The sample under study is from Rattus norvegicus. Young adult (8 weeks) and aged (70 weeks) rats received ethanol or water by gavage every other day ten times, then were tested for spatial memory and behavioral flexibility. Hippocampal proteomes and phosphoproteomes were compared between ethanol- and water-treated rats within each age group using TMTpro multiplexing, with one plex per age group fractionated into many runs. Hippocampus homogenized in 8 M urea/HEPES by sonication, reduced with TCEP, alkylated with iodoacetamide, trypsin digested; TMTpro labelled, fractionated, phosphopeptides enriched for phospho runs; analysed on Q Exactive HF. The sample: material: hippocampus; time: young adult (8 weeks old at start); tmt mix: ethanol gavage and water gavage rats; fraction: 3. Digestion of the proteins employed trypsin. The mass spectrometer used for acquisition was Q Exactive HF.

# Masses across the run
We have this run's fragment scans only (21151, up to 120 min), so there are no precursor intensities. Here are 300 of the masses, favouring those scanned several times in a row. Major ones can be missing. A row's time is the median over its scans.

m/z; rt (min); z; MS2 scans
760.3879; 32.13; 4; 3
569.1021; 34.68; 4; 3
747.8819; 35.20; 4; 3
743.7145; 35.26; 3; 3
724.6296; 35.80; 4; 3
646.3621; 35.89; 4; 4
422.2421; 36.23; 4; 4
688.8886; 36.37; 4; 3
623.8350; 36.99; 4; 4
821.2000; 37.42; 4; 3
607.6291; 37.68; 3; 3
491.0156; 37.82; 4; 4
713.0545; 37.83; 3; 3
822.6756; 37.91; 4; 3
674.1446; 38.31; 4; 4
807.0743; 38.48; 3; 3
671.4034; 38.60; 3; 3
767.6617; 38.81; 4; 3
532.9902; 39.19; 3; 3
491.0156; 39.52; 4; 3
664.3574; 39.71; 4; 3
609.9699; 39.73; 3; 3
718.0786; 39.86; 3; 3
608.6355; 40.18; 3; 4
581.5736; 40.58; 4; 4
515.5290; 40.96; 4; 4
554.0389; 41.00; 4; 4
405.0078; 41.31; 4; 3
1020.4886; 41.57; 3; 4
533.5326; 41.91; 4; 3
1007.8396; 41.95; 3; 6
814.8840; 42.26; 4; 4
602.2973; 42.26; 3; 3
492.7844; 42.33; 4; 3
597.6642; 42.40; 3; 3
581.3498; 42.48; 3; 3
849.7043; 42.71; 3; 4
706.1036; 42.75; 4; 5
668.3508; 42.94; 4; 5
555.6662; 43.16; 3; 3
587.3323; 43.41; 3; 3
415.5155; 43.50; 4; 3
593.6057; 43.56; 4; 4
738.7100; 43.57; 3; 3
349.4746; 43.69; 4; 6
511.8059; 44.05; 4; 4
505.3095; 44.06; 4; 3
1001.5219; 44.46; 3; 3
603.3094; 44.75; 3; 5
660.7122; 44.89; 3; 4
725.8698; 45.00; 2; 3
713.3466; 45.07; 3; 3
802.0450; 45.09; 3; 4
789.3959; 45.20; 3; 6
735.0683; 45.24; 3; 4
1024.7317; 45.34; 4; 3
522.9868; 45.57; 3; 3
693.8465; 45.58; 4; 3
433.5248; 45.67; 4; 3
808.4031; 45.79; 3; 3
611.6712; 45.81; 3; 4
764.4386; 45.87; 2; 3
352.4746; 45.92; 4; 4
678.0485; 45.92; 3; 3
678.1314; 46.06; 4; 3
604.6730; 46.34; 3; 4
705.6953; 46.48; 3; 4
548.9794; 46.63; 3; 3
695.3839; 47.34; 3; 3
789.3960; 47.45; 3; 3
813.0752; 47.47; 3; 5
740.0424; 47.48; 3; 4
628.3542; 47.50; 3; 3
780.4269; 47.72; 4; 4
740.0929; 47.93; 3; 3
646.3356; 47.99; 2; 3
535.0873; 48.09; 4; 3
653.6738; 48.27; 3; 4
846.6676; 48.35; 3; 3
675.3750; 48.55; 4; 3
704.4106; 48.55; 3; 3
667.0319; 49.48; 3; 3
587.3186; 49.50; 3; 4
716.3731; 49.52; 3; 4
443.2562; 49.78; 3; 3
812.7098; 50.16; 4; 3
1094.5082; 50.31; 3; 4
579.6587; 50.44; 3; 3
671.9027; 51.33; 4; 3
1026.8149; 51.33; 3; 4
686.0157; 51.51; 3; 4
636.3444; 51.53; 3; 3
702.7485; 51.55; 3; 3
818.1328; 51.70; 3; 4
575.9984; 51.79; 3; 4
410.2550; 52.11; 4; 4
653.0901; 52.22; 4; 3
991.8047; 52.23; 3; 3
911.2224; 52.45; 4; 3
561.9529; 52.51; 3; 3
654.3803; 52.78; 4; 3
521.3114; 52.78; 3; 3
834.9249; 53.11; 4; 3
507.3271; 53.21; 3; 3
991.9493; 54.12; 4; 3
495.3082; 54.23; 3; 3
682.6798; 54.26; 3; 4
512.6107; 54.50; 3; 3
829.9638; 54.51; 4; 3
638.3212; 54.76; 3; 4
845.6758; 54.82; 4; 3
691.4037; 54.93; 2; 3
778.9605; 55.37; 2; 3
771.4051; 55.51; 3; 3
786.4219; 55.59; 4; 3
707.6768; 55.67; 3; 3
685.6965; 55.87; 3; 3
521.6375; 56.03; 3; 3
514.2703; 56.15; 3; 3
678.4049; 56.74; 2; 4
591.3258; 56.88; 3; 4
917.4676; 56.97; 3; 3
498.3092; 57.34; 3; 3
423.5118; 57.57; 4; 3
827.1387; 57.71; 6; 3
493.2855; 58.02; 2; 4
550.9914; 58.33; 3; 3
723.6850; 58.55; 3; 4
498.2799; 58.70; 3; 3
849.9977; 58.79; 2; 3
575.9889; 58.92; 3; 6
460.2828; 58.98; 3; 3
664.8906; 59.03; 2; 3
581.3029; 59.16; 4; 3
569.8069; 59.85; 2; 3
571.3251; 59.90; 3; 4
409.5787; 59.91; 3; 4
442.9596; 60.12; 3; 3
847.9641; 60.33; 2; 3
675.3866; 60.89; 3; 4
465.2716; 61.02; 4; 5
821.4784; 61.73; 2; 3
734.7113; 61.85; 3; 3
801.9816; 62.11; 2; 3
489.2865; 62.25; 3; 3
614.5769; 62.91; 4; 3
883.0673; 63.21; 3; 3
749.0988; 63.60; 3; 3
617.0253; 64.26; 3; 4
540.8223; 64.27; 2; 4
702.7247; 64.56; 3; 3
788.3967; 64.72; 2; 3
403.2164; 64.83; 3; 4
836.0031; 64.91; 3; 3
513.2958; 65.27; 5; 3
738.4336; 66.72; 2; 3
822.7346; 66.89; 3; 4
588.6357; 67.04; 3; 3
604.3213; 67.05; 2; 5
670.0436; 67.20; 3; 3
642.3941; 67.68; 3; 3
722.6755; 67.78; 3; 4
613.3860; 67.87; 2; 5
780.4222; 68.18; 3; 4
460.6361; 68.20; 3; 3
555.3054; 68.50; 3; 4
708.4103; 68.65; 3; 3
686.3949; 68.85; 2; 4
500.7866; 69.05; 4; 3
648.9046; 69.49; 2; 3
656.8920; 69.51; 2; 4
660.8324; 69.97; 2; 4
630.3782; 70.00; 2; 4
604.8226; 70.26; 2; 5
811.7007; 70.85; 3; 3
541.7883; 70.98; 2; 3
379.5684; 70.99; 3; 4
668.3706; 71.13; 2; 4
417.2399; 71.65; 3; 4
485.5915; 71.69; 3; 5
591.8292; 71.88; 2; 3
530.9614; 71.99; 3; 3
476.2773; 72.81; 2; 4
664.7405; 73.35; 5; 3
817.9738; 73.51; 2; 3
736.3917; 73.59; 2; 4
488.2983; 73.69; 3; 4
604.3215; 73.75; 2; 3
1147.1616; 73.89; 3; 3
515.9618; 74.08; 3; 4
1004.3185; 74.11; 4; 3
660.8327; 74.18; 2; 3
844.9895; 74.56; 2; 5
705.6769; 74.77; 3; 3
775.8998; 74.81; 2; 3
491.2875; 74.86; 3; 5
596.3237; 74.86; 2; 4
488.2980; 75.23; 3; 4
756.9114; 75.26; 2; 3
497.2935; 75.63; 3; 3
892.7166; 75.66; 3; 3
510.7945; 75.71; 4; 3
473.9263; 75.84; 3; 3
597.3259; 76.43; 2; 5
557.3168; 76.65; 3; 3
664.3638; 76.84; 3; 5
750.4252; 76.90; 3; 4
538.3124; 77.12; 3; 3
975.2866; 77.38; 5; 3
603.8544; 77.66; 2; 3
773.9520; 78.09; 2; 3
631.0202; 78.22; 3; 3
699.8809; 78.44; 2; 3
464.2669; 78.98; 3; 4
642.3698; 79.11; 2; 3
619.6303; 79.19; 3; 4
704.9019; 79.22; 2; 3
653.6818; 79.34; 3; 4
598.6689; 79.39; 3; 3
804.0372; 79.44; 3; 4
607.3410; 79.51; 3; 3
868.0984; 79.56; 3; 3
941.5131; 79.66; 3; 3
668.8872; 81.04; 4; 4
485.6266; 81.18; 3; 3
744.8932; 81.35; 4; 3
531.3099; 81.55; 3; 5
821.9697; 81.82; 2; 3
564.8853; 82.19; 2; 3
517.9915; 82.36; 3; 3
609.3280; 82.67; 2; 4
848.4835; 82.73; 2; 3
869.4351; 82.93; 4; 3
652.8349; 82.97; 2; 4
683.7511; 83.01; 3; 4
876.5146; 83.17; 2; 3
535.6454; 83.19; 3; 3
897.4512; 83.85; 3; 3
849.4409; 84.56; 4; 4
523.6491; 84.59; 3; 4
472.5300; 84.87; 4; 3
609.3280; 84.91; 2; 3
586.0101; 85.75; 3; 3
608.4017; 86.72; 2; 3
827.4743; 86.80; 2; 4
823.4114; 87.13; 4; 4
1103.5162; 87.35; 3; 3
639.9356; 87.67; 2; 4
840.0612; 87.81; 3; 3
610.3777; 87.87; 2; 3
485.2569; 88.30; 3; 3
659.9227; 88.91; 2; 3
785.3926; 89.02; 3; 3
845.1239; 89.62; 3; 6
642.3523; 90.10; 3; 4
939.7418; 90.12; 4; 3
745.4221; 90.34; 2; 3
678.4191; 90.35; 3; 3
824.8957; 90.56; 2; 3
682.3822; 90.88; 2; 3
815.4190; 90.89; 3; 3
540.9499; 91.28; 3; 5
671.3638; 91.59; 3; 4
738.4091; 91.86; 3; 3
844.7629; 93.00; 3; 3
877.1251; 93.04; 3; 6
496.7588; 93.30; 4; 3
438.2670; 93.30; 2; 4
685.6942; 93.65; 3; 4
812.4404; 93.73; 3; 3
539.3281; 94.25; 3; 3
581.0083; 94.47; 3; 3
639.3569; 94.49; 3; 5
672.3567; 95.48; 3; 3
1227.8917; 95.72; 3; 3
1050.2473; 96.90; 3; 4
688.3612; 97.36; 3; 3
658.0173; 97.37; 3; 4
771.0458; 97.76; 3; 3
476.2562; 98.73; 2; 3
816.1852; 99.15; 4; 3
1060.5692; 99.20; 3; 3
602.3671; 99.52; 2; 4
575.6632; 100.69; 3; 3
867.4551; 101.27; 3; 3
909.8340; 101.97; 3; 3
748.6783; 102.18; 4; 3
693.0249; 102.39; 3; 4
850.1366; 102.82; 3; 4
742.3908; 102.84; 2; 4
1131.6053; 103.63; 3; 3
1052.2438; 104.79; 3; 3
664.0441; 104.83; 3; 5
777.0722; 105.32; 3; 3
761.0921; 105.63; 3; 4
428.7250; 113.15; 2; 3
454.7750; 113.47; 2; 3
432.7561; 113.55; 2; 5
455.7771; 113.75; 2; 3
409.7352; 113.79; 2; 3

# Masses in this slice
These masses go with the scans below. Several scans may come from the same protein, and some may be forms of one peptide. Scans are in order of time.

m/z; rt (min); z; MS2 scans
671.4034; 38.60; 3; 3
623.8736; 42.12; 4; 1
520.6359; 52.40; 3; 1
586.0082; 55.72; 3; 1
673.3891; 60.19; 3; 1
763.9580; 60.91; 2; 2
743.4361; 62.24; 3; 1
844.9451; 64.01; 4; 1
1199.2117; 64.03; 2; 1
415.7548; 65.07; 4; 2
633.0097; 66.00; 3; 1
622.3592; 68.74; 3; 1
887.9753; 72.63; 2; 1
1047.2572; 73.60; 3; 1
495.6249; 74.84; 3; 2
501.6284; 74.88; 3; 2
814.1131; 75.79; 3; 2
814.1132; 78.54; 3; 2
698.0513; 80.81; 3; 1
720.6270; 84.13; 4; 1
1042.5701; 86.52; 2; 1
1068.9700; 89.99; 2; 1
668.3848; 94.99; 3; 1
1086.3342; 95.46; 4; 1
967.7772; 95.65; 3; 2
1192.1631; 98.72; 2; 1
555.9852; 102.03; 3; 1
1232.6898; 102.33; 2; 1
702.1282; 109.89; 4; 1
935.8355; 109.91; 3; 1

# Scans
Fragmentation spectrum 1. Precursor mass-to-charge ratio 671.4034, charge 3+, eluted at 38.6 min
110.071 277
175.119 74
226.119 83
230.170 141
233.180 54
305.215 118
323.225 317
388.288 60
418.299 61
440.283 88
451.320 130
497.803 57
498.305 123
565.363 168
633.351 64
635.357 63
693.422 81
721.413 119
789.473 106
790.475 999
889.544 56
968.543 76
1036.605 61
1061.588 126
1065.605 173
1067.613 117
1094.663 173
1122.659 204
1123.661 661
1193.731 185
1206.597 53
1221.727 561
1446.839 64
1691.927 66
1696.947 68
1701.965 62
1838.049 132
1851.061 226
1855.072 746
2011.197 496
Peptide matches:
1. [TMTpro]-K[TMTpro]EEQVPQNK[TMTpro]: 99%
From: L-lactate dehydrogenase A chain (Ldha, P04642)
Fragment annotation: 305.215 whole tag, 451.320 y(1), 498.305 b(3)^2, 565.363 y(2), 693.422 y(3), 790.475 y(4), 889.544 y(5), 1123.661 b(4)

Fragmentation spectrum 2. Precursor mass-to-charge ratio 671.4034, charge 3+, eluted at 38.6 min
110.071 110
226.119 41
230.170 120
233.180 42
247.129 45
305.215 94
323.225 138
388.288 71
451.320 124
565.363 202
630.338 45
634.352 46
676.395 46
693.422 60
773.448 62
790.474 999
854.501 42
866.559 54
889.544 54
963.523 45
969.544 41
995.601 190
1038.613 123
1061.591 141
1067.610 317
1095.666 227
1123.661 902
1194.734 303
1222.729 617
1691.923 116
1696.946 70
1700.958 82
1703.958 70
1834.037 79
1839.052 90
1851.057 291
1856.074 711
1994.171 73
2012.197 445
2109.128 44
The same precursor as scan 1 and at about the same time. Shared peaks include scan 1's b(4), y(1), y(2), y(3), y(4) and y(5).
Peptide matches:
1. [TMTpro]-K[TMTpro]EEQVPQNK[TMTpro]: 99%
From: L-lactate dehydrogenase A chain (Ldha, P04642)
Fragment annotation: 226.119 int. PQ, 305.215 whole tag, 451.320 y(1), 565.363 y(2), 676.395 y(3)-17, 693.422 y(3), 773.448 y(4)-17, 790.474 y(4), 866.559 b(2), 889.544 y(5), 995.601 b(3), 1095.666 a(4), 1123.661 b(4), 1194.734 a(5), 1222.729 b(5), 2012.197 p

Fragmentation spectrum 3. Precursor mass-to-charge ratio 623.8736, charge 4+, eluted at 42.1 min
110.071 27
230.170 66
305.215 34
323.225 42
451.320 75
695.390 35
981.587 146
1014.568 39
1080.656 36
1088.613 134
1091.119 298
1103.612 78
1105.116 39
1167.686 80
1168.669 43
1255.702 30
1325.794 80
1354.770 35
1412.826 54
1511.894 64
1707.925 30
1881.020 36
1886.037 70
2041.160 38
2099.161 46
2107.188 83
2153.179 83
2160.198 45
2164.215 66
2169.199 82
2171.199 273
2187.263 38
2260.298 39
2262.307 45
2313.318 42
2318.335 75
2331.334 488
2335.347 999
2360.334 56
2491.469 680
Peptide matches:
1. [TMTpro]-K[TMTpro]EDVSPTK[TMTpro]EDK[TMTpro]: 90%
From: Protein OS-9 (Os9, Q5RKH6)
Fragment annotation: 305.215 whole tag, 451.320 y(1), 695.390 y(3), 981.587 b(3), 1080.656 b(4), 1167.686 b(5), 1325.794 y(6), 1412.826 y(7), 1511.894 y(8)

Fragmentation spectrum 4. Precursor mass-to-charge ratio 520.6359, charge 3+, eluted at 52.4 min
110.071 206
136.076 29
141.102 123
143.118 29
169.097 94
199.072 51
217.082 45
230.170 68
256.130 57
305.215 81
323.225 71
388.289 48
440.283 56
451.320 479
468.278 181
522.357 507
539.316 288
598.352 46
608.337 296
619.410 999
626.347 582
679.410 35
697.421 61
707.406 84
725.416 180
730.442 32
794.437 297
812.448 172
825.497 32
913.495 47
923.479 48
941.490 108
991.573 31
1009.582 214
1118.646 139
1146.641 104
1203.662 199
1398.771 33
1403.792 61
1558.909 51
Peptide matches:
1. [TMTpro]-YASVSEPAK[TMTpro]: 99%
From: Phospholipase A-2-activating protein (Plaa, P54319)
Fragment annotation: 136.076 imm. Y, 141.102 int. PA-28, 169.097 int. PA, 199.072 int. SE-18, 217.082 int. SE, 305.215 whole tag, 440.283 a(1), 451.320 y(1), 468.278 b(1), 522.357 y(2), 539.316 b(2), 598.352 a(3), 608.337 b(3)-18, 619.410 y(3), 626.347 b(3), 697.421 a(4), 707.406 b(4)-18, 725.416 b(4), 730.442 y(4)-18, 794.437 b(5)-18, 812.448 b(5), 913.495 a(6), 923.479 b(6)-18, 941.490 b(6)

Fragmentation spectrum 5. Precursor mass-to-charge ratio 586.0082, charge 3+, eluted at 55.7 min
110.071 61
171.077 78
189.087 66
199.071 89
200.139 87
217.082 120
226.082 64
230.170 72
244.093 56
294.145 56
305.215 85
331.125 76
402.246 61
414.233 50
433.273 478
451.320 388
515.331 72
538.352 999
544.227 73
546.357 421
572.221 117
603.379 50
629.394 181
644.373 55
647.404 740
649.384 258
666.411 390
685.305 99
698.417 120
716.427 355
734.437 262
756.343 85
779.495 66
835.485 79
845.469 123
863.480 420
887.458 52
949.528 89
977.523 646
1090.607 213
Peptide matches:
1. [TMTpro]-QLTSENLQSK[TMTpro]: 99%
From: Electron transfer flavoprotein-ubiquinone oxidoreductase, mitochondrial (Etfdh, Q6UPE1)
Fragment annotation: 171.077 int. TS-18, 189.087 int. TS, 199.071 int. SE-18, 217.082 int. SE, 226.082 int. EN-18, 244.093 int. EN, 305.215 whole tag, 331.125 int. SEN, 433.273 b(1), 451.320 y(1), 538.352 y(2), 546.357 b(2), 629.394 b(3)-18, 647.404 b(3), 649.384 y(3)-17, 666.411 y(3), 716.427 b(4)-18, 734.437 b(4), 779.495 y(4), 835.485 a(5), 845.469 b(5)-18, 863.480 b(5), 949.528 a(6), 977.523 b(6), 1090.607 b(7)

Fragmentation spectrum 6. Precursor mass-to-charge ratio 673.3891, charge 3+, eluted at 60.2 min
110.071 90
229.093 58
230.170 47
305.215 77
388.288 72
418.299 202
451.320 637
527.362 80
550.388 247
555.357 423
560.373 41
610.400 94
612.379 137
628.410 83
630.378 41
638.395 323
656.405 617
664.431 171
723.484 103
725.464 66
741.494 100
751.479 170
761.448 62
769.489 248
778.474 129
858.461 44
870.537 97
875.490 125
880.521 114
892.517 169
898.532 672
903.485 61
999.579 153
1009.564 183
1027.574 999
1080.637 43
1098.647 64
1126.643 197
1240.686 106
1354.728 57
Peptide matches:
1. [TMTpro]-LHTLEEVNNNVK[TMTpro]: 99%
From: ADP-ribosylation factor-binding protein GGA3 (Gga3, A0A0G2JV04)
Fragment annotation: 110.071 imm. H, 229.093 int. NN, 305.215 whole tag, 418.299 b(1), 451.320 y(1), 527.362 a(2), 550.388 y(2), 555.357 b(2), 628.410 a(3), 638.395 b(3)-18, 656.405 b(3), 664.431 y(3), 741.494 a(4), 751.479 b(4)-18, 761.448 y(4)-17, 769.489 b(4), 778.474 y(4), 870.537 a(5), 875.490 y(5)-17, 880.521 b(5)-18, 892.517 y(5), 898.532 b(5), 999.579 a(6), 1009.564 b(6)-18, 1027.574 b(6), 1098.647 a(7), 1126.643 b(7), 1240.686 b(8), 1354.728 b(9)

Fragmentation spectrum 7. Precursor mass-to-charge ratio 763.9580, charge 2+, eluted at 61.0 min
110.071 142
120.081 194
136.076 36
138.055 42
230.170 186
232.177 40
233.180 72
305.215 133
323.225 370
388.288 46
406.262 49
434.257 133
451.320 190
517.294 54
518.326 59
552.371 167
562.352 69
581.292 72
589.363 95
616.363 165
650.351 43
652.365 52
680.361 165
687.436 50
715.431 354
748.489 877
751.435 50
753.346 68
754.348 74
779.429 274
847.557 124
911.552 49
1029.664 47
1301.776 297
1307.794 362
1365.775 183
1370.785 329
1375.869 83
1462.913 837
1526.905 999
Peptide matches:
1. [TMTpro]-EM[Oxidation]VVPVTK[TMTpro]: 99%
From: Echinoderm microtubule-associated protein-like 1 (Eml1, Q4V8C3)
Fragment annotation: 305.215 whole tag, 406.262 a(1), 434.257 b(1), 451.320 y(1), 517.294 b(2)-64, 552.371 y(2), 581.292 b(2), 616.363 b(3)-64, 652.365 a(3), 680.361 b(3), 715.431 b(4)-64, 748.489 y(4), 751.435 a(4), 779.429 b(4), 847.557 y(5), 911.552 b(6)-64, 1029.664 y(7)-64, 1526.905 p

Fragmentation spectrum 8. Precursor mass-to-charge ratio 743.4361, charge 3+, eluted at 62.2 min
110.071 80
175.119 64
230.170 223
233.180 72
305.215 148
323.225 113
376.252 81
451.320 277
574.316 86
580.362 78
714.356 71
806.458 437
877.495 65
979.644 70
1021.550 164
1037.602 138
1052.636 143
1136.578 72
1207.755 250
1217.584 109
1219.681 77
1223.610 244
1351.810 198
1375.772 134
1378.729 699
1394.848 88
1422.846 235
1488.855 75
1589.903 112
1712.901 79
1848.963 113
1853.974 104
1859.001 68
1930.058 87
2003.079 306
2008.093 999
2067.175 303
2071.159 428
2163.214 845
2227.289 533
Peptide matches:
1. [TMTpro]-LK[TMTpro]ELN[Deamidated]GSAPEEK[TMTpro]: 99%
From: Phospholipase A-2-activating protein (Plaa, P54319)
Fragment annotation: 305.215 whole tag, 451.320 y(1), 580.362 y(2), 806.458 y(4), 877.495 y(5), 979.644 b(3), 1021.550 y(7), 1136.578 y(8), 1207.755 b(5), 1351.810 b(7), 1394.848 a(8), 1422.846 b(8)

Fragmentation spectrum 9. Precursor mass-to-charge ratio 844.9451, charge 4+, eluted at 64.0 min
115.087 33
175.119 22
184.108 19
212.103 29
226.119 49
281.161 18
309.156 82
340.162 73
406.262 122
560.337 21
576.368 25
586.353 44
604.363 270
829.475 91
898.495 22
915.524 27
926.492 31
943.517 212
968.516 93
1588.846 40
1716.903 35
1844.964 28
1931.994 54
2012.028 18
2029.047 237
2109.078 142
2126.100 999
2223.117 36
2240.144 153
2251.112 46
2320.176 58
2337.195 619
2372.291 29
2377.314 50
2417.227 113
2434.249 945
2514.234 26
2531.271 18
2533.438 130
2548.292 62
Peptide matches:
1. [TMTpro]-TPTPQNPPNPPSQQSTLYRPPSSLAPGSR: 99%
From: Sidekick cell adhesion molecule 2 (Sdk2, A0A0G2K999)
Fragment annotation: 175.119 y(1), 184.108 int. NP-28, 212.103 int. NP, 226.119 int. PQ, 309.156 int. NPP, 340.162 int. PQN, 406.262 b(1), 576.368 a(3), 586.353 b(3)-18, 604.363 b(3), 829.475 b(5), 915.524 a(6), 926.492 b(6)-17, 943.517 b(6), 968.516 y(10), 1588.846 y(15), 1716.903 y(16), 1844.964 y(17), 1931.994 y(18), 2012.028 y(19)-17, 2029.047 y(19), 2109.078 y(20)-17, 2126.100 y(20), 2223.117 y(21)-17, 2240.144 y(21), 2320.176 y(22)-17, 2337.195 y(22), 2417.227 y(23)-17, 2434.249 y(23), 2531.271 y(24)-17, 2548.292 y(24)

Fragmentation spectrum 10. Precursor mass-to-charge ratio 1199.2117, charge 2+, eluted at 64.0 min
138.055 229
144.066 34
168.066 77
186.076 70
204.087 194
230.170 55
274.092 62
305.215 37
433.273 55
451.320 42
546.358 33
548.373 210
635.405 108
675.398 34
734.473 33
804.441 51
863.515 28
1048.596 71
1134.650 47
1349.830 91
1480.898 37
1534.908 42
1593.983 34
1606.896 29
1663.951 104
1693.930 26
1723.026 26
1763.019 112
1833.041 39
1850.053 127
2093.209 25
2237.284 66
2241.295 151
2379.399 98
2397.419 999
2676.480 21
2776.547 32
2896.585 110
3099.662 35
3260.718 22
Peptide matches:
1. [TMTpro]-QIEELK[TMTpro]GQEVSPK[TMTpro]: 99%
From: Ubiquitin carboxyl-terminal hydrolase isozyme L1 (Uchl1, Q00981)
Fragment annotation: 305.215 whole tag, 433.273 b(1), 451.320 y(1), 546.358 b(2), 548.373 y(2), 635.405 y(3), 675.398 b(3), 734.473 y(4), 804.441 b(4), 863.515 y(5), 1048.596 y(7), 1349.830 b(6), 1480.898 y(8), 1534.908 b(8), 1593.983 y(9), 1663.951 b(9), 1723.026 y(10), 1763.019 b(10), 1833.041 b(11)-17, 1850.053 b(11), 2397.419 p

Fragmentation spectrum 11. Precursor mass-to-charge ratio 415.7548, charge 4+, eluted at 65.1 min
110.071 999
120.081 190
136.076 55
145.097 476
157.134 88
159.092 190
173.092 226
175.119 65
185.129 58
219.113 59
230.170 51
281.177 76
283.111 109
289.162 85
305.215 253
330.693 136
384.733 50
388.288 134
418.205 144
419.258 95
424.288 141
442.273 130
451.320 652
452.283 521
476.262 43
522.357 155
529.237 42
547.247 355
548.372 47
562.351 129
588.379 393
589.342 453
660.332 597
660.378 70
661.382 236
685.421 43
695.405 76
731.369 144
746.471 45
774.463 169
Peptide matches:
1. [TMTpro]-FHAILWHK[TMTpro]: 99%
From: Ras-specific guanine nucleotide-releasing factor RalGPS1 (Ralgps1, D3ZLR4)
Fragment annotation: 110.071 imm. H, 120.081 imm. F, 157.134 int. AI-28, 159.092 imm. W, 185.129 int. AI, 305.215 whole tag, 330.693 b(3)^2, 424.288 a(1), 451.320 y(1), 452.283 b(1), 588.379 y(2), 589.342 b(2), 660.378 b(3), 774.463 y(3)

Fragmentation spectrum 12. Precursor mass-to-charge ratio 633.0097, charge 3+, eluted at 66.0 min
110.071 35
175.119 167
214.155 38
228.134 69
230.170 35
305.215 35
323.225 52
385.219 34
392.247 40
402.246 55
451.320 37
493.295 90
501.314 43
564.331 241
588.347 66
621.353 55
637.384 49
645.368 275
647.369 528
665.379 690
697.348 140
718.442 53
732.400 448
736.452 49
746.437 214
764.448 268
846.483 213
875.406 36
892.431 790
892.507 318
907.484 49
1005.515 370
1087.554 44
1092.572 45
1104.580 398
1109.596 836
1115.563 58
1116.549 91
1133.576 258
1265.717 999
Peptide matches:
1. [TMTpro]-STATVQIC[Carbamidomethyl]SGSVNLR: 99%
From: Protein odr-4 homolog (Odr4, A0A8I6AVP7)
Fragment annotation: 175.119 y(1), 228.134 int. VQ, 305.215 whole tag, 385.219 y(3)-17, 392.247 b(1), 402.246 y(3), 493.295 b(2), 501.314 y(4), 564.331 b(3), 588.347 y(5), 637.384 a(4), 645.368 y(6), 647.369 b(4)-18, 665.379 b(4), 732.400 y(7), 736.452 a(5), 746.437 b(5)-18, 764.448 b(5), 875.406 y(8)-17, 892.431 y(8), 892.507 b(6), 1005.515 y(9), 1115.563 y(10)-18, 1116.549 y(10)-17, 1133.576 y(10)

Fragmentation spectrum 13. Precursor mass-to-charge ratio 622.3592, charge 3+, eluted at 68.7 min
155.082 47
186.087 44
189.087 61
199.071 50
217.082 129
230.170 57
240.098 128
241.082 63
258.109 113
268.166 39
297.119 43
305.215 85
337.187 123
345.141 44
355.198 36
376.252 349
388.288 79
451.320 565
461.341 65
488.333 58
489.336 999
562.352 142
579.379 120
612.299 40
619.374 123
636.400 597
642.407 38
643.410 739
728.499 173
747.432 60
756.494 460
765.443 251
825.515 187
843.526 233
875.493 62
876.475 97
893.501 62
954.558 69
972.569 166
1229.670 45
Peptide matches:
1. [TMTpro]-ALPGLSEQEGQK[TMTpro]: 99%
From: Glypican-1 (Gpc1, P35053)
Fragment annotation: 155.082 int. PG, 186.087 int. GQ, 189.087 int. SE-28, 199.071 int. SE-18, 217.082 int. SE, 240.098 int. EQ-18, 258.109 int. EQ, 268.166 int. LPG, 305.215 whole tag, 345.141 int. SEQ, 355.198 int. PGLS, 376.252 b(1), 451.320 y(1), 461.341 a(2), 489.336 b(2), 562.352 y(2)-17, 579.379 y(2), 612.299 int. PGLSEQ, 619.374 y(3)-17, 636.400 y(3), 643.410 b(4), 728.499 a(5), 747.432 y(4)-18, 756.494 b(5), 765.443 y(4), 825.515 b(6)-18, 843.526 b(6), 875.493 y(5)-18, 876.475 y(5)-17, 893.501 y(5), 954.558 b(7)-18, 972.569 b(7), 1229.670 b(9)

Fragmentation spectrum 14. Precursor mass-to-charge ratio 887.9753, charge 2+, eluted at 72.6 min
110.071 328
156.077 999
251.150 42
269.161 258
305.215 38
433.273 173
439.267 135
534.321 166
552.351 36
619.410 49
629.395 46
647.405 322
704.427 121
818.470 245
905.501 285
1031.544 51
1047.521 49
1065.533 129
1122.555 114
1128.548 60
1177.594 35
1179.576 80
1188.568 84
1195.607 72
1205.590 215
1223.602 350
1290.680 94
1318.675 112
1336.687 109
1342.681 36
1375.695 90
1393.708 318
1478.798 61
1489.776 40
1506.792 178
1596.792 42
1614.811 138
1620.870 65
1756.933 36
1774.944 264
Peptide matches:
1. [TMTpro]-QTIGNSC[Carbamidomethyl]GTIGLIH: 99%
From: Ubiquitin carboxyl-terminal hydrolase isozyme L1 (Uchl1, Q00981)
Fragment annotation: 110.071 imm. H, 156.077 y(1), 251.150 y(2)-18, 269.161 y(2), 305.215 whole tag, 433.273 b(1), 439.267 y(4), 534.321 b(2), 552.351 y(5), 619.410 a(3), 629.395 b(3)-18, 647.405 b(3), 704.427 b(4), 818.470 b(5), 905.501 b(6), 1047.521 b(7)-18, 1065.533 b(7), 1122.555 b(8), 1128.548 y(11), 1195.607 a(9), 1205.590 b(9)-18, 1223.602 b(9), 1318.675 b(10)-18, 1336.687 b(10), 1342.681 y(13), 1375.695 b(11)-18, 1393.708 b(11), 1478.798 a(12), 1489.776 b(12)-17, 1506.792 b(12), 1774.944 p

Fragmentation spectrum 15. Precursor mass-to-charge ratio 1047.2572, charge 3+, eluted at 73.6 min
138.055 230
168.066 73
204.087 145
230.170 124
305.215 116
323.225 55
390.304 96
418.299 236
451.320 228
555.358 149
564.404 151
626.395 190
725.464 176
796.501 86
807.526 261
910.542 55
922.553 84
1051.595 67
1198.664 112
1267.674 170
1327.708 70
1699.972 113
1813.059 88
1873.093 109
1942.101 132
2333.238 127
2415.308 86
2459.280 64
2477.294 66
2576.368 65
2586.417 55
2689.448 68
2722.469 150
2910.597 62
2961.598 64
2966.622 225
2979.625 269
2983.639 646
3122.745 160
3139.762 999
Peptide matches:
1. [TMTpro]-IHAVANNQDK[TMTpro]LEFEDGSVLK[TMTpro]: 99%
From: Ubiquitin carboxyl-terminal hydrolase isozyme L1 (Uchl1, Q00981)
Fragment annotation: 305.215 whole tag, 390.304 a(1), 418.299 b(1), 451.320 y(1), 555.358 b(2), 564.404 y(2), 626.395 b(3), 725.464 b(4), 796.501 b(5), 807.526 y(5), 910.542 b(6), 922.553 y(6), 1051.595 y(7), 1198.664 y(8), 1267.674 b(9), 1327.708 y(9), 1699.972 b(10), 1813.059 b(11), 1873.093 y(11), 1942.101 b(12), 2333.238 b(15), 2415.308 y(16), 2459.280 b(17)-18, 2477.294 b(17), 2576.368 b(18), 2689.448 b(19), 2722.469 y(19), 3139.762 p

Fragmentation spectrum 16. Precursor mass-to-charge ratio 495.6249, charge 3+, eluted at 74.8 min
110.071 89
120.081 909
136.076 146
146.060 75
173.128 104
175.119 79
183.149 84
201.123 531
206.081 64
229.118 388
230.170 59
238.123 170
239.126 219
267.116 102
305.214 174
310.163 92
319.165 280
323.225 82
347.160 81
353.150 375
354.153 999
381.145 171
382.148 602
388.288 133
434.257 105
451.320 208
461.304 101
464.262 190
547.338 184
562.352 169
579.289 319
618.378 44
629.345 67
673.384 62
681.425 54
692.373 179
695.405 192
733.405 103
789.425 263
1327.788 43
Peptide matches:
1. [TMTpro]-EIADAFT[Dehydrated]K[TMTpro]: 70%
From: 4-trimethylaminobutyraldehyde dehydrogenase (Aldh9a1, Q9JLJ3), if the peptide is right
Fragment annotation: 120.081 imm. F, 305.214 whole tag, 434.257 b(1), 451.320 y(1), 547.338 b(2), 618.378 b(3), 681.425 y(3), 733.405 b(4)

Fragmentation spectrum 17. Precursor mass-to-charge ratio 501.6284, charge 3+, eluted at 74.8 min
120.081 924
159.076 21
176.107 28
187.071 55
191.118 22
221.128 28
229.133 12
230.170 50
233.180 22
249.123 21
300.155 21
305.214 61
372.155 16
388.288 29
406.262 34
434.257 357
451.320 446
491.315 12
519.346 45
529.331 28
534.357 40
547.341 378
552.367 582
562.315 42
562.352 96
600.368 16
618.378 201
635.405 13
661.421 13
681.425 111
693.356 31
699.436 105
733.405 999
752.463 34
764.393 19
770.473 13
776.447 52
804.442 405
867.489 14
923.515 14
Peptide matches:
1. [TMTpro]-EIADAFTK[TMTpro]: 99%
From: 4-trimethylaminobutyraldehyde dehydrogenase (Aldh9a1, Q9JLJ3)
Fragment annotation: 120.081 imm. F, 159.076 int. AD-28, 187.071 int. AD, 221.128 int. FT-28, 249.123 int. FT, 300.155 int. IAD, 305.214 whole tag, 406.262 a(1), 434.257 b(1), 451.320 y(1), 519.346 a(2), 529.331 b(2)-18, 534.357 y(2)-18, 547.341 b(2), 552.367 y(2), 600.368 b(3)-18, 618.378 b(3), 681.425 y(3)-18, 699.436 y(3), 733.405 b(4), 752.463 y(4)-18, 770.473 y(4), 776.447 a(5), 804.442 b(5), 867.489 y(5)-18

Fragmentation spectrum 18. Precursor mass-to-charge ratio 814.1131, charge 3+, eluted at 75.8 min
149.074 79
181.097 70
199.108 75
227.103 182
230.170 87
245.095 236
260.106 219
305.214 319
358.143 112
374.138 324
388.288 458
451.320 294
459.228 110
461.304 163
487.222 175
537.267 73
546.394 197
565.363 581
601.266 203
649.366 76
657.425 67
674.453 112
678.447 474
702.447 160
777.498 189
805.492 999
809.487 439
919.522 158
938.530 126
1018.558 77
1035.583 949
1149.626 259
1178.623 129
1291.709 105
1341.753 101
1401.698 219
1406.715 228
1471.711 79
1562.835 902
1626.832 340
Peptide matches:
1. MQLK[TMTpro]PM[Oxidation]EINPEMLNK[TMTpro]: 85%
2. MQLK[TMTpro]P[Oxidation]MEINPEMLNK[TMTpro]: 10%
From: Ubiquitin carboxyl-terminal hydrolase isozyme L1 (Uchl1, Q00981)
Fragment annotation for the leading candidate: 199.108 int. PE-28, 227.103 int. PE, 245.095 int. PM[Oxidation], 260.106 b(2), 305.214 whole tag, 358.143 int. PEM, 374.138 int. PM[Oxidation]E, 451.320 y(1), 487.222 int. PM[Oxidation]EI, 546.394 int. LK[TMTpro], 565.363 y(2), 601.266 int. PM[Oxidation]EIN, 674.453 int. QLK[TMTpro], 678.447 y(3), 777.498 a(4), 805.492 b(4), 809.487 y(4), 938.530 y(5), 1018.558 y(6)-17, 1035.583 y(6), 1149.626 y(7), 1178.623 b(7), 1291.709 b(8), 1341.753 b(9)-64

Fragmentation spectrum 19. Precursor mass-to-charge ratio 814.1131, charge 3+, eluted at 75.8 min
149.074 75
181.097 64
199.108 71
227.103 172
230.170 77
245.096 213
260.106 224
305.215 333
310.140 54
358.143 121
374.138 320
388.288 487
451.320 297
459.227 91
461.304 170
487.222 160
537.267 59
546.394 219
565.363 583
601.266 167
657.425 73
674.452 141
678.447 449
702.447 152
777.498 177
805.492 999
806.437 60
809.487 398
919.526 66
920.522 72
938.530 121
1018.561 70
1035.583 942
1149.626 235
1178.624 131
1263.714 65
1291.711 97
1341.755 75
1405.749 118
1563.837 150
Same precursor as scan 18 and at about the same time. Shared peaks include that scan's b(8), y(1), y(2), y(3), y(4), y(5), y(6) and y(7).
Peptide matches:
1. MQLK[TMTpro]PM[Oxidation]EINPEMLNK[TMTpro]: 85%
2. MQLK[TMTpro]P[Oxidation]MEINPEMLNK[TMTpro]: 10%
From: Ubiquitin carboxyl-terminal hydrolase isozyme L1 (Uchl1, Q00981)
Fragment annotation for the leading candidate: 199.108 int. PE-28, 227.103 int. PE, 245.096 int. PM[Oxidation], 260.106 b(2), 305.215 whole tag, 358.143 int. PEM, 374.138 int. PM[Oxidation]E, 451.320 y(1), 487.222 int. PM[Oxidation]EI, 546.394 int. LK[TMTpro], 565.363 y(2), 601.266 int. PM[Oxidation]EIN, 674.452 int. QLK[TMTpro], 678.447 y(3), 777.498 a(4), 805.492 b(4), 806.437 int. K[TMTpro]PM[Oxidation]E, 809.487 y(4), 920.522 y(5)-18, 938.530 y(5), 1018.561 y(6)-17, 1035.583 y(6), 1149.626 y(7), 1178.624 b(7), 1263.714 a(8), 1291.711 b(8), 1341.755 b(9)-64, 1405.749 b(9)

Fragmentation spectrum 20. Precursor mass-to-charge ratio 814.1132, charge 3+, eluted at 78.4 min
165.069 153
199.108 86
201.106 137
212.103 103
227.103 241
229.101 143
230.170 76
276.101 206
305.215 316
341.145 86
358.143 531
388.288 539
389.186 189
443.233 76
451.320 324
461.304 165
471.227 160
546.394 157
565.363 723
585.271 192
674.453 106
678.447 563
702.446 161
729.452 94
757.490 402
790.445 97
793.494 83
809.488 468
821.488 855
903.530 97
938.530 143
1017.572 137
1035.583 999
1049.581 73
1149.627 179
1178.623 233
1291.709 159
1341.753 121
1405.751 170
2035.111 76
Same precursor as scan 18, but 3 min later. A modification may sit on another residue here, which would move the fragments between the two sites. Shared peaks include scan 18's b(8), y(1), y(2), y(3), y(4), y(5), y(6) and y(7).
Peptide matches:
1. M[Oxidation]QLK[TMTpro]PMEINPEMLNK[TMTpro]: 99%
From: Ubiquitin carboxyl-terminal hydrolase isozyme L1 (Uchl1, Q00981)
Fragment annotation: 199.108 int. PE-28, 201.106 int. PM-28, 212.103 b(2)-64, 227.103 int. PE, 229.101 int. PM, 276.101 b(2), 305.215 whole tag, 341.145 int. NPE, 358.143 int. PME, 389.186 b(3), 451.320 y(1), 471.227 int. PMEI, 546.394 int. LK[TMTpro], 565.363 y(2), 585.271 int. PMEIN, 674.453 int. QLK[TMTpro], 678.447 y(3), 757.490 b(4)-64, 790.445 int. K[TMTpro]PME, 793.494 a(4), 809.488 y(4), 821.488 b(4), 938.530 y(5), 1017.572 y(6)-18, 1035.583 y(6), 1049.581 b(6), 1149.627 y(7), 1178.623 b(7), 1291.709 b(8), 1341.753 b(9)-64, 1405.751 b(9), 2035.111 y(12)-17

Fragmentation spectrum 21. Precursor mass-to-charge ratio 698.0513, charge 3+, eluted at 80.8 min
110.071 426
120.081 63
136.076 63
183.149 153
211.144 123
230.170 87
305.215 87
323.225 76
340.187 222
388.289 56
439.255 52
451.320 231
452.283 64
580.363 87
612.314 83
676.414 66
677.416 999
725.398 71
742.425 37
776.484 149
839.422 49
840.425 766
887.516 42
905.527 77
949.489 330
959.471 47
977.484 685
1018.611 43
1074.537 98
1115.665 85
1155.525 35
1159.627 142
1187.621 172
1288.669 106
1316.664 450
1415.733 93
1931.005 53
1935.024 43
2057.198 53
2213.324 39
Peptide matches:
1. [TMTpro]-FC[Carbamidomethyl]LDHPLEVPEK[TMTpro]: 99%
From: Acyl-coenzyme A diphosphatase NUDT19 (Nudt19, Q6AYD9)
Fragment annotation: 110.071 imm. H, 120.081 imm. F, 183.149 int. PL-28, 211.144 int. PL, 305.215 whole tag, 340.187 int. PLE, 439.255 int. PLEV, 451.320 y(1), 452.283 b(1), 580.363 y(2), 612.314 b(2), 677.416 y(3), 725.398 b(3), 776.484 y(4), 840.425 b(4), 887.516 y(5)-18, 905.527 y(5), 949.489 a(5), 959.471 b(5)-18, 977.484 b(5), 1018.611 y(6), 1074.537 b(6), 1115.665 y(7), 1159.627 a(7), 1187.621 b(7), 1288.669 a(8), 1316.664 b(8), 1415.733 b(9)

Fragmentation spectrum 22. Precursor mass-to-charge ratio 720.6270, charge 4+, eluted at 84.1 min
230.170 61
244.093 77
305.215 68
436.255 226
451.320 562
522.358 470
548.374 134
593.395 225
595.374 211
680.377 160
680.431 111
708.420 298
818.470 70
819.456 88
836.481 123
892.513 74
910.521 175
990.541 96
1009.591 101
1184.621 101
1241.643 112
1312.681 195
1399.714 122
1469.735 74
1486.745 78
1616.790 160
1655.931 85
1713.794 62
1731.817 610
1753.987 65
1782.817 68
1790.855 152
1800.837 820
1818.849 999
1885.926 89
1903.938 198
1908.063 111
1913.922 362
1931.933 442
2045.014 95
Peptide matches:
1. [TMTpro]-MPFPVNH[Carbamidomethyl]GASSEDSLLQDAAK[TMTpro]: 90%
From: Ubiquitin carboxyl-terminal hydrolase isozyme L1 (Uchl1, Q00981)
Fragment annotation: 244.093 int. QD, 305.215 whole tag, 436.255 b(1), 451.320 y(1), 522.358 y(2), 593.395 y(3), 680.377 b(3), 708.420 y(4), 818.470 y(5)-18, 819.456 y(5)-17, 836.481 y(5), 990.541 b(6), 1184.621 b(7), 1241.643 b(8), 1312.681 b(9), 1399.714 b(10), 1486.745 b(11), 1713.794 b(13)-17

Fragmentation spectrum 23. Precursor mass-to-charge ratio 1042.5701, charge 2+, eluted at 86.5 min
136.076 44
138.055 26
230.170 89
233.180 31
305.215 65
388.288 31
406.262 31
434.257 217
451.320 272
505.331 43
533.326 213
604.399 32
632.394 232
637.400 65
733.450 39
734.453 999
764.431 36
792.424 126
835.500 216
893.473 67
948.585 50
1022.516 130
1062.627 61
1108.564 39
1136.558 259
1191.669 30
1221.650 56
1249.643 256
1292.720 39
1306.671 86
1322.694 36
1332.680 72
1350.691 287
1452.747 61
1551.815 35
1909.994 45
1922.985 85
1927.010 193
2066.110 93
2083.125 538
Peptide matches:
1. [TMTpro]-EVVC[Carbamidomethyl]TENLTPWK[TMTpro]: 99%
From: Phosphatidylinositol glycan anchor biosynthesis, class T (Pigt, A0ABK0LVK0)
Fragment annotation: 305.215 whole tag, 406.262 a(1), 434.257 b(1), 451.320 y(1), 505.331 a(2), 533.326 b(2), 604.399 a(3), 632.394 b(3), 637.400 y(2), 734.453 y(3), 764.431 a(4), 792.424 b(4), 835.500 y(4), 893.473 b(5), 948.585 y(5), 1022.516 b(6), 1062.627 y(6), 1108.564 a(7), 1136.558 b(7), 1191.669 y(7), 1221.650 a(8), 1249.643 b(8), 1292.720 y(8), 1322.694 a(9), 1332.680 b(9)-18, 1350.691 b(9), 1452.747 y(9), 1551.815 y(10)

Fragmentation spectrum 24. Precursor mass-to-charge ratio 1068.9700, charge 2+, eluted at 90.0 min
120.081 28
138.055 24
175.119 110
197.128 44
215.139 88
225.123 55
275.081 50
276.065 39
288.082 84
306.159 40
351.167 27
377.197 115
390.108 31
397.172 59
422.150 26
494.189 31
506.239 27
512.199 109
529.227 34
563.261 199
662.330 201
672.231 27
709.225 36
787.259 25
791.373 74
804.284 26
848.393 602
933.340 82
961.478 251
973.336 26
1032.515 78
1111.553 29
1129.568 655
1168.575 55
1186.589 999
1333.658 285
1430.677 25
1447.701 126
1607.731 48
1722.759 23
Peptide matches:
1. ELGDDC[Carbamidomethyl]NFGPALGEVGEAMR: 99%
From: Endophilin-A1 (Sh3gl2, O35179)
Fragment annotation: 120.081 imm. F, 175.119 y(1), 215.139 a(2), 225.123 b(2)-18, 275.081 int. C[Carbamidomethyl]N, 276.065 int. DC[Carbamidomethyl], 288.082 int. GDD, 306.159 y(2), 377.197 y(3), 390.108 int. DC[Carbamidomethyl]N, 397.172 b(4)-18, 422.150 int. C[Carbamidomethyl]NF, 506.239 y(4), 512.199 b(5)-18, 563.261 y(5), 662.330 y(6), 672.231 b(6)-18, 787.259 b(7)-17, 791.373 y(7), 804.284 b(7), 848.393 y(8), 933.340 b(8)-18, 961.478 y(9), 1032.515 y(10), 1111.553 y(11)-18, 1129.568 y(11), 1168.575 y(12)-18, 1186.589 y(12), 1333.658 y(13), 1430.677 y(14)-17, 1447.701 y(14), 1607.731 y(15), 1722.759 y(16)

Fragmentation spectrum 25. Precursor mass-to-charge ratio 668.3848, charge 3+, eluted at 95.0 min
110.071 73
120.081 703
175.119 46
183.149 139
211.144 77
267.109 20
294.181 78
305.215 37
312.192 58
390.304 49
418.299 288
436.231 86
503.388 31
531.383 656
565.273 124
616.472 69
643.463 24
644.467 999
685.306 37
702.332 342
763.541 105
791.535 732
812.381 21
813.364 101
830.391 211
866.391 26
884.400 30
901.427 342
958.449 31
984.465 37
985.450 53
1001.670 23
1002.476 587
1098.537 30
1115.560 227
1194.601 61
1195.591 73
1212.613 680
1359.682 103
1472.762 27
Peptide matches:
1. [TMTpro]-LLLFPLTAQHENFR: 99%
From: Ubiquitin carboxyl-terminal hydrolase isozyme L1 (Uchl1, Q00981)
Fragment annotation: 110.071 imm. H, 120.081 imm. F, 175.119 y(1), 183.149 int. PL-28, 211.144 int. PL, 267.109 int. HE, 294.181 int. PLT-18, 305.215 whole tag, 312.192 int. PLT, 390.304 a(1), 418.299 b(1), 436.231 y(3), 503.388 a(2), 531.383 b(2), 565.273 y(4), 616.472 a(3), 644.467 b(3), 685.306 y(5)-17, 702.332 y(5), 763.541 a(4), 791.535 b(4), 812.381 y(6)-18, 813.364 y(6)-17, 830.391 y(6), 884.400 y(7)-17, 901.427 y(7), 984.465 y(8)-18, 985.450 y(8)-17, 1001.670 b(6), 1002.476 y(8), 1098.537 y(9)-17, 1115.560 y(9), 1194.601 y(10)-18, 1195.591 y(10)-17, 1212.613 y(10), 1359.682 y(11), 1472.762 y(12)

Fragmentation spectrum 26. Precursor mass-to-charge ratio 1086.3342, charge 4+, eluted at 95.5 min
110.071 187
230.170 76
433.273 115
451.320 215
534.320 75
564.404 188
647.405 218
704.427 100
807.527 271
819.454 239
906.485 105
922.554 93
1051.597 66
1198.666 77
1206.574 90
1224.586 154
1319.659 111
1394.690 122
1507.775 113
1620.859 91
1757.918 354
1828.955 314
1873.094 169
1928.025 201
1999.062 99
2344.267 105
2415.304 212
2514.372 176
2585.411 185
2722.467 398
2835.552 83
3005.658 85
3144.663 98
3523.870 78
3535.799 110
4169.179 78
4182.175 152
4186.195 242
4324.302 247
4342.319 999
Against scan 15, this peptide measures about 1202.56 Da heavier. The peaks in common include that scan's y(2), y(5), y(6), y(7), y(8), y(11), y(16) and y(19). Shifted by that mass: scan 15's b(1) to 1620.859 (b(13) here), b(2) to 1757.918 (b(14) here), b(3) to 1828.955 (b(15) here), b(4) to 1928.025 (b(16) here), b(5) to 1999.062 (b(17) here).
Peptide matches:
1. [TMTpro]-QTIGN[Deamidated]SC[Carbamidomethyl]GTIGLIHAVANNQDK[TMTpro]LEFEDGSVLK[TMTpro]: 99%
From: Ubiquitin carboxyl-terminal hydrolase isozyme L1 (Uchl1, Q00981)
Fragment annotation: 110.071 imm. H, 433.273 b(1), 451.320 y(1), 534.320 b(2), 564.404 y(2), 647.405 b(3), 704.427 b(4), 807.527 y(5), 819.454 b(5), 906.485 b(6), 922.554 y(6), 1051.597 y(7), 1198.666 y(8), 1206.574 b(9)-18, 1224.586 b(9), 1319.659 b(10)-18, 1394.690 b(11), 1507.775 b(12), 1620.859 b(13), 1757.918 b(14), 1828.955 b(15), 1873.094 y(11), 1928.025 b(16), 1999.062 b(17), 2344.267 y(15), 2415.304 y(16), 2514.372 y(17), 2585.411 y(18), 2722.467 y(19), 2835.552 y(20), 3005.658 y(22), 3144.663 b(24), 3523.870 y(27), 3535.799 b(27), 4342.319 p

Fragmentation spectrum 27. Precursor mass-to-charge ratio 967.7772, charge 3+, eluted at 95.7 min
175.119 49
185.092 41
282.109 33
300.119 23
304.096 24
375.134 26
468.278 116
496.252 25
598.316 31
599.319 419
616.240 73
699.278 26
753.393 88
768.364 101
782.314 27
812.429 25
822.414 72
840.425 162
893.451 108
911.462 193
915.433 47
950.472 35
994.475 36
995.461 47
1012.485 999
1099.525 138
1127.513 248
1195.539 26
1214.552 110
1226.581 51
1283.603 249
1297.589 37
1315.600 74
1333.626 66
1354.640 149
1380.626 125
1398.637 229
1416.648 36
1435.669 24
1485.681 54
Peptide matches:
1. [TMTpro]-YMPGSAGMDTTMAGVDPFTGNSAYR: 99%
From: Phospholipase A-2-activating protein (Plaa, P54319)
Fragment annotation: 175.119 y(1), 304.096 int. GMD, 375.134 int. AGMD, 468.278 b(1), 496.252 y(4), 599.319 b(2), 753.393 b(4), 768.364 y(7), 812.429 a(5), 822.414 b(5)-18, 840.425 b(5), 893.451 b(6)-18, 911.462 b(6), 915.433 y(8), 950.472 b(7)-18, 994.475 y(9)-18, 995.461 y(9)-17, 1012.485 y(9), 1099.525 b(8), 1127.513 y(10), 1214.552 b(9), 1226.581 y(11), 1283.603 y(12), 1297.589 b(10)-18, 1315.600 b(10), 1354.640 y(13), 1398.637 b(11)-18, 1416.648 b(11), 1485.681 y(14)

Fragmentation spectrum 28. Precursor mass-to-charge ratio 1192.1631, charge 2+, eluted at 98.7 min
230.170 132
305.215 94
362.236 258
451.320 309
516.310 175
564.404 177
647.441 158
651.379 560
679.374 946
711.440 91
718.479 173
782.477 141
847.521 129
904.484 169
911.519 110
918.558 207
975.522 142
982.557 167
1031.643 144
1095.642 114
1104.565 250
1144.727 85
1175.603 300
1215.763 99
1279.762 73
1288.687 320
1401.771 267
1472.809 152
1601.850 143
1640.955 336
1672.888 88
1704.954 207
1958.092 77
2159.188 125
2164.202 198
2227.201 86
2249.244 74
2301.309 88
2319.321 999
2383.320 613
Peptide matches:
1. [TMTpro]-GPGYPQAEALLAEAM[Oxidation]LK[TMTpro]: 99%
From: Endophilin-A1 (Sh3gl2, O35179)
Fragment annotation: 305.215 whole tag, 362.236 b(1), 451.320 y(1), 516.310 b(3), 564.404 y(2), 647.441 y(3)-64, 651.379 a(4), 679.374 b(4), 711.440 y(3), 718.479 y(4)-64, 782.477 y(4), 847.521 y(5)-64, 904.484 b(6), 911.519 y(5), 918.558 y(6)-64, 975.522 b(7), 982.557 y(6), 1031.643 y(7)-64, 1095.642 y(7), 1104.565 b(8), 1144.727 y(8)-64, 1175.603 b(9), 1215.763 y(9)-64, 1279.762 y(9), 1288.687 b(10), 1401.771 b(11), 1472.809 b(12), 1601.850 b(13), 1640.955 y(13)-64, 1672.888 b(14), 1704.954 y(13), 1958.092 y(16)-64, 2383.320 p

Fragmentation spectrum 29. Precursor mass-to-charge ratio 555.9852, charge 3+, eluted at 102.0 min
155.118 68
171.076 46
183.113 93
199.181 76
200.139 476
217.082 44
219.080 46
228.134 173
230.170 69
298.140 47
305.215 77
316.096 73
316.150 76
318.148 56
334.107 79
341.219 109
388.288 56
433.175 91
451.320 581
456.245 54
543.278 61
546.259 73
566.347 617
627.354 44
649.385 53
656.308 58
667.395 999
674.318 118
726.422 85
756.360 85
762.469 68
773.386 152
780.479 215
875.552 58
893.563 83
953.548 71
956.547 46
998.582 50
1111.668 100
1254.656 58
Peptide matches:
1. NLLDSMVLITDK[TMTpro]: 99%
From: Glypican-1 (Gpc1, P35053)
Fragment annotation: 200.139 a(2), 217.082 int. TD, 219.080 int. SM, 228.134 b(2), 298.140 int. LDS-18, 305.215 whole tag, 316.096 int. DSM-18, 316.150 int. LDS, 318.148 int. SMV, 334.107 int. DSM, 341.219 b(3), 433.175 int. DSMV, 451.320 y(1), 456.245 b(4), 543.278 b(5), 566.347 y(2), 649.385 y(3)-18, 656.308 b(6)-18, 667.395 y(3), 674.318 b(6), 756.360 b(7)-17, 762.469 y(4)-18, 773.386 b(7), 780.479 y(4), 875.552 y(5)-18, 893.563 y(5)

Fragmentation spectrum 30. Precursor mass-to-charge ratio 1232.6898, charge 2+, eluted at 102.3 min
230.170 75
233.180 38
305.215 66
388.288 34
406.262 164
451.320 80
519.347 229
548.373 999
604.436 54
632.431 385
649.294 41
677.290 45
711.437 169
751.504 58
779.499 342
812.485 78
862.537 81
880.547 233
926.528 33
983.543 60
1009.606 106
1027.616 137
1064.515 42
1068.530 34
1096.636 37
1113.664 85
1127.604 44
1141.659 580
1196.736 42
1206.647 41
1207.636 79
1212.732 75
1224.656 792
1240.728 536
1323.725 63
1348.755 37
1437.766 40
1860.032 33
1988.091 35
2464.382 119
Peptide matches:
1. [TMTpro]-TLLFTFNVPGSGNTYPK[TMTpro]: 99%
From: PAT complex subunit CCDC47 (Ccdc47, Q5U2X6)
Fragment annotation: 305.215 whole tag, 406.262 b(1), 451.320 y(1), 519.347 b(2), 548.373 y(2), 604.436 a(3), 632.431 b(3), 711.437 y(3), 751.504 a(4), 779.499 b(4), 812.485 y(4), 862.537 b(5)-18, 880.547 b(5), 926.528 y(5), 983.543 y(6), 1009.606 b(6)-18, 1027.616 b(6), 1113.664 a(7), 1127.604 y(8), 1141.659 b(7), 1206.647 y(9)-18, 1207.636 y(9)-17, 1212.732 a(8), 1224.656 y(9), 1240.728 b(8), 1323.725 y(10), 1437.766 y(11), 2464.382 p

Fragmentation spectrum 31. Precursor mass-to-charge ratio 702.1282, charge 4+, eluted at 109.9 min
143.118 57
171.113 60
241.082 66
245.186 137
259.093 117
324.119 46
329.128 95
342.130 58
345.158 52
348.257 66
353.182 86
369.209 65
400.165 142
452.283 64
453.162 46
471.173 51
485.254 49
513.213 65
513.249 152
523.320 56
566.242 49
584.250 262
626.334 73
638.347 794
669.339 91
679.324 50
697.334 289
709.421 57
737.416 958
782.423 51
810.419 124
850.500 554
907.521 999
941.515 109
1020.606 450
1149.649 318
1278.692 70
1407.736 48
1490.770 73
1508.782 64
Peptide matches:
1. [TMTpro]-FADVLGLEEETLGSVPSPAC[Carbamidomethyl]ALLL: 99%
From: Ubiquitin carboxyl-terminal hydrolase isozyme L1 (Uchl1, Q00981)
Fragment annotation: 143.118 int. LG-28, 171.113 int. LG, 241.082 int. EE-18, 245.186 y(2), 259.093 int. EE, 329.128 int. PAC[Carbamidomethyl], 345.158 int. C[Carbamidomethyl]AL, 353.182 int. PSPA, 400.165 int. PAC[Carbamidomethyl]A, 452.283 b(1), 513.213 int. PSPAC[Carbamidomethyl], 513.249 int. PAC[Carbamidomethyl]AL, 523.320 b(2), 584.250 int. PSPAC[Carbamidomethyl]A, 626.334 int. PAC[Carbamidomethyl]ALL, 638.347 b(3), 709.421 a(4), 737.416 b(4), 850.500 b(5), 907.521 b(6), 941.515 y(9), 1020.606 b(7), 1149.649 b(8), 1278.692 b(9), 1407.736 b(10), 1490.770 b(11)-18, 1508.782 b(11)

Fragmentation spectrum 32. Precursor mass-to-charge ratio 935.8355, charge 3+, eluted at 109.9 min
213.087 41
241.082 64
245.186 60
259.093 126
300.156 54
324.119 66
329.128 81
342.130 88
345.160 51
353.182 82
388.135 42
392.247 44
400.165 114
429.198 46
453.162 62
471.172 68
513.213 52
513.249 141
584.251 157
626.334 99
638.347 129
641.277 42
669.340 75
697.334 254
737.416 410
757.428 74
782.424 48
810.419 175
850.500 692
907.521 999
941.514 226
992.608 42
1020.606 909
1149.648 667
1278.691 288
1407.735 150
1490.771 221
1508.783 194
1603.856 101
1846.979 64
Same neutral mass as scan 31, in a different charge state and at about the same time. The peaks in common include that scan's b(6), b(7), b(8), b(9), b(10), b(11), y(2) and y(9).
Peptide matches:
1. [TMTpro]-FADVLGLEEETLGSVPSPAC[Carbamidomethyl]ALLL: 99%
From: Ubiquitin carboxyl-terminal hydrolase isozyme L1 (Uchl1, Q00981)
Fragment annotation: 241.082 int. EE-18, 245.186 y(2), 259.093 int. EE, 300.156 int. GLE, 329.128 int. PAC[Carbamidomethyl], 345.160 int. C[Carbamidomethyl]AL, 353.182 int. PSPA, 388.135 int. EEE, 400.165 int. PAC[Carbamidomethyl]A, 429.198 int. GLEE, 513.213 int. PSPAC[Carbamidomethyl], 513.249 int. PAC[Carbamidomethyl]AL, 584.251 int. PSPAC[Carbamidomethyl]A, 626.334 int. PAC[Carbamidomethyl]ALL, 638.347 b(3), 737.416 b(4), 757.428 y(7), 850.500 b(5), 907.521 b(6), 941.514 y(9), 992.608 a(7), 1020.606 b(7), 1149.648 b(8), 1278.691 b(9), 1407.735 b(10), 1490.771 b(11)-18, 1508.783 b(11), 1603.856 b(12)-18, 1846.979 b(15)-18

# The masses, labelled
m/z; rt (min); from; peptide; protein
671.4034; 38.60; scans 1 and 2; [TMTpro]-K[TMTpro]EEQVPQNK[TMTpro]; Ldha
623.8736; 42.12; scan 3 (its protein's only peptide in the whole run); [TMTpro]-K[TMTpro]EDVSPTK[TMTpro]EDK[TMTpro]; Os9 (rests on one peptide)
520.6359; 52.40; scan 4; [TMTpro]-YASVSEPAK[TMTpro]; Plaa
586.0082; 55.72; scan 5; [TMTpro]-QLTSENLQSK[TMTpro]; Etfdh
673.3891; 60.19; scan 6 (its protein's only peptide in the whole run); [TMTpro]-LHTLEEVNNNVK[TMTpro]; Gga3 (rests on one peptide)
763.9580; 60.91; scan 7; [TMTpro]-EM[Oxidation]VVPVTK[TMTpro]; Eml1
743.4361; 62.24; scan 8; [TMTpro]-LK[TMTpro]ELN[Deamidated]GSAPEEK[TMTpro]; Plaa
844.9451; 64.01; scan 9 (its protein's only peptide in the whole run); [TMTpro]-TPTPQNPPNPPSQQSTLYRPPSSLAPGSR; Sdk2 (rests on one peptide)
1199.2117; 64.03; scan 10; [TMTpro]-QIEELK[TMTpro]GQEVSPK[TMTpro]; Uchl1
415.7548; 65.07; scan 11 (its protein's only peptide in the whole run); [TMTpro]-FHAILWHK[TMTpro]; Ralgps1 (rests on one peptide)
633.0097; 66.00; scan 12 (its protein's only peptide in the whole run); [TMTpro]-STATVQIC[Carbamidomethyl]SGSVNLR; Odr4 (rests on one peptide)
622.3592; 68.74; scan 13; [TMTpro]-ALPGLSEQEGQK[TMTpro]; Gpc1
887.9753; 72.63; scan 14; [TMTpro]-QTIGNSC[Carbamidomethyl]GTIGLIH; Uchl1
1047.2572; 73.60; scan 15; [TMTpro]-IHAVANNQDK[TMTpro]LEFEDGSVLK[TMTpro]; Uchl1
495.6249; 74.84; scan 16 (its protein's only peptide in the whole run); [TMTpro]-EIADAFT[Dehydrated]K[TMTpro] (uncertain); Aldh9a1, if the peptide is right (rests on one peptide)
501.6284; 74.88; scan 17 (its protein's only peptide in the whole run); [TMTpro]-EIADAFTK[TMTpro]; Aldh9a1 (rests on one peptide)
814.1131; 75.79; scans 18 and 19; MQLK[TMTpro]PM[Oxidation]EINPEMLNK[TMTpro] (site uncertain); Uchl1
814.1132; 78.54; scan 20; M[Oxidation]QLK[TMTpro]PMEINPEMLNK[TMTpro]; Uchl1
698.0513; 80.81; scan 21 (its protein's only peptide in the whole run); [TMTpro]-FC[Carbamidomethyl]LDHPLEVPEK[TMTpro]; Nudt19 (rests on one peptide)
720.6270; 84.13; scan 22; [TMTpro]-MPFPVNH[Carbamidomethyl]GASSEDSLLQDAAK[TMTpro]; Uchl1
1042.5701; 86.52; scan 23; [TMTpro]-EVVC[Carbamidomethyl]TENLTPWK[TMTpro]; Pigt
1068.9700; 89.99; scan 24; ELGDDC[Carbamidomethyl]NFGPALGEVGEAMR; Sh3gl2
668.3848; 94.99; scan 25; [TMTpro]-LLLFPLTAQHENFR; Uchl1
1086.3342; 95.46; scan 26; [TMTpro]-QTIGN[Deamidated]SC[Carbamidomethyl]GTIGLIHAVANNQDK[TMTpro]LEFEDGSVLK[TMTpro]; Uchl1
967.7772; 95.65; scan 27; [TMTpro]-YMPGSAGMDTTMAGVDPFTGNSAYR; Plaa
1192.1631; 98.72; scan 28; [TMTpro]-GPGYPQAEALLAEAM[Oxidation]LK[TMTpro]; Sh3gl2
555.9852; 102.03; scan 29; NLLDSMVLITDK[TMTpro]; Gpc1
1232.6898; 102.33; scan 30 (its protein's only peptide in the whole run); [TMTpro]-TLLFTFNVPGSGNTYPK[TMTpro]; Ccdc47 (rests on one peptide)
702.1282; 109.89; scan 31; [TMTpro]-FADVLGLEEETLGSVPSPAC[Carbamidomethyl]ALLL; Uchl1
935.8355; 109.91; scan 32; [TMTpro]-FADVLGLEEETLGSVPSPAC[Carbamidomethyl]ALLL; Uchl1

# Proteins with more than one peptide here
- Scans 4, 8 and 27: 3 peptides of Phospholipase A-2-activating protein (Plaa, P54319). These scans cover residues 500-524, 555-566 and 775-783 of its 795 residues.
- Scans 10, 14, 15, 18, 19, 20, 22, 25, 26, 31 and 32: 8 peptides of Ubiquitin carboxyl-terminal hydrolase isozyme L1 (Uchl1, Q00981). These scans cover residues 1-15, 28-63, 66-78, 84-115 and 179-199 of its 223 residues.
- Scans 13 and 29: 2 peptides of Glypican-1 (Gpc1, P35053). These scans cover residues 292-303 and 517-528 of its 558 residues.
- Scans 24 and 28: 2 peptides of Endophilin-A1 (Sh3gl2, O35179). These scans cover residues 83-99 and 103-122 of its 352 residues.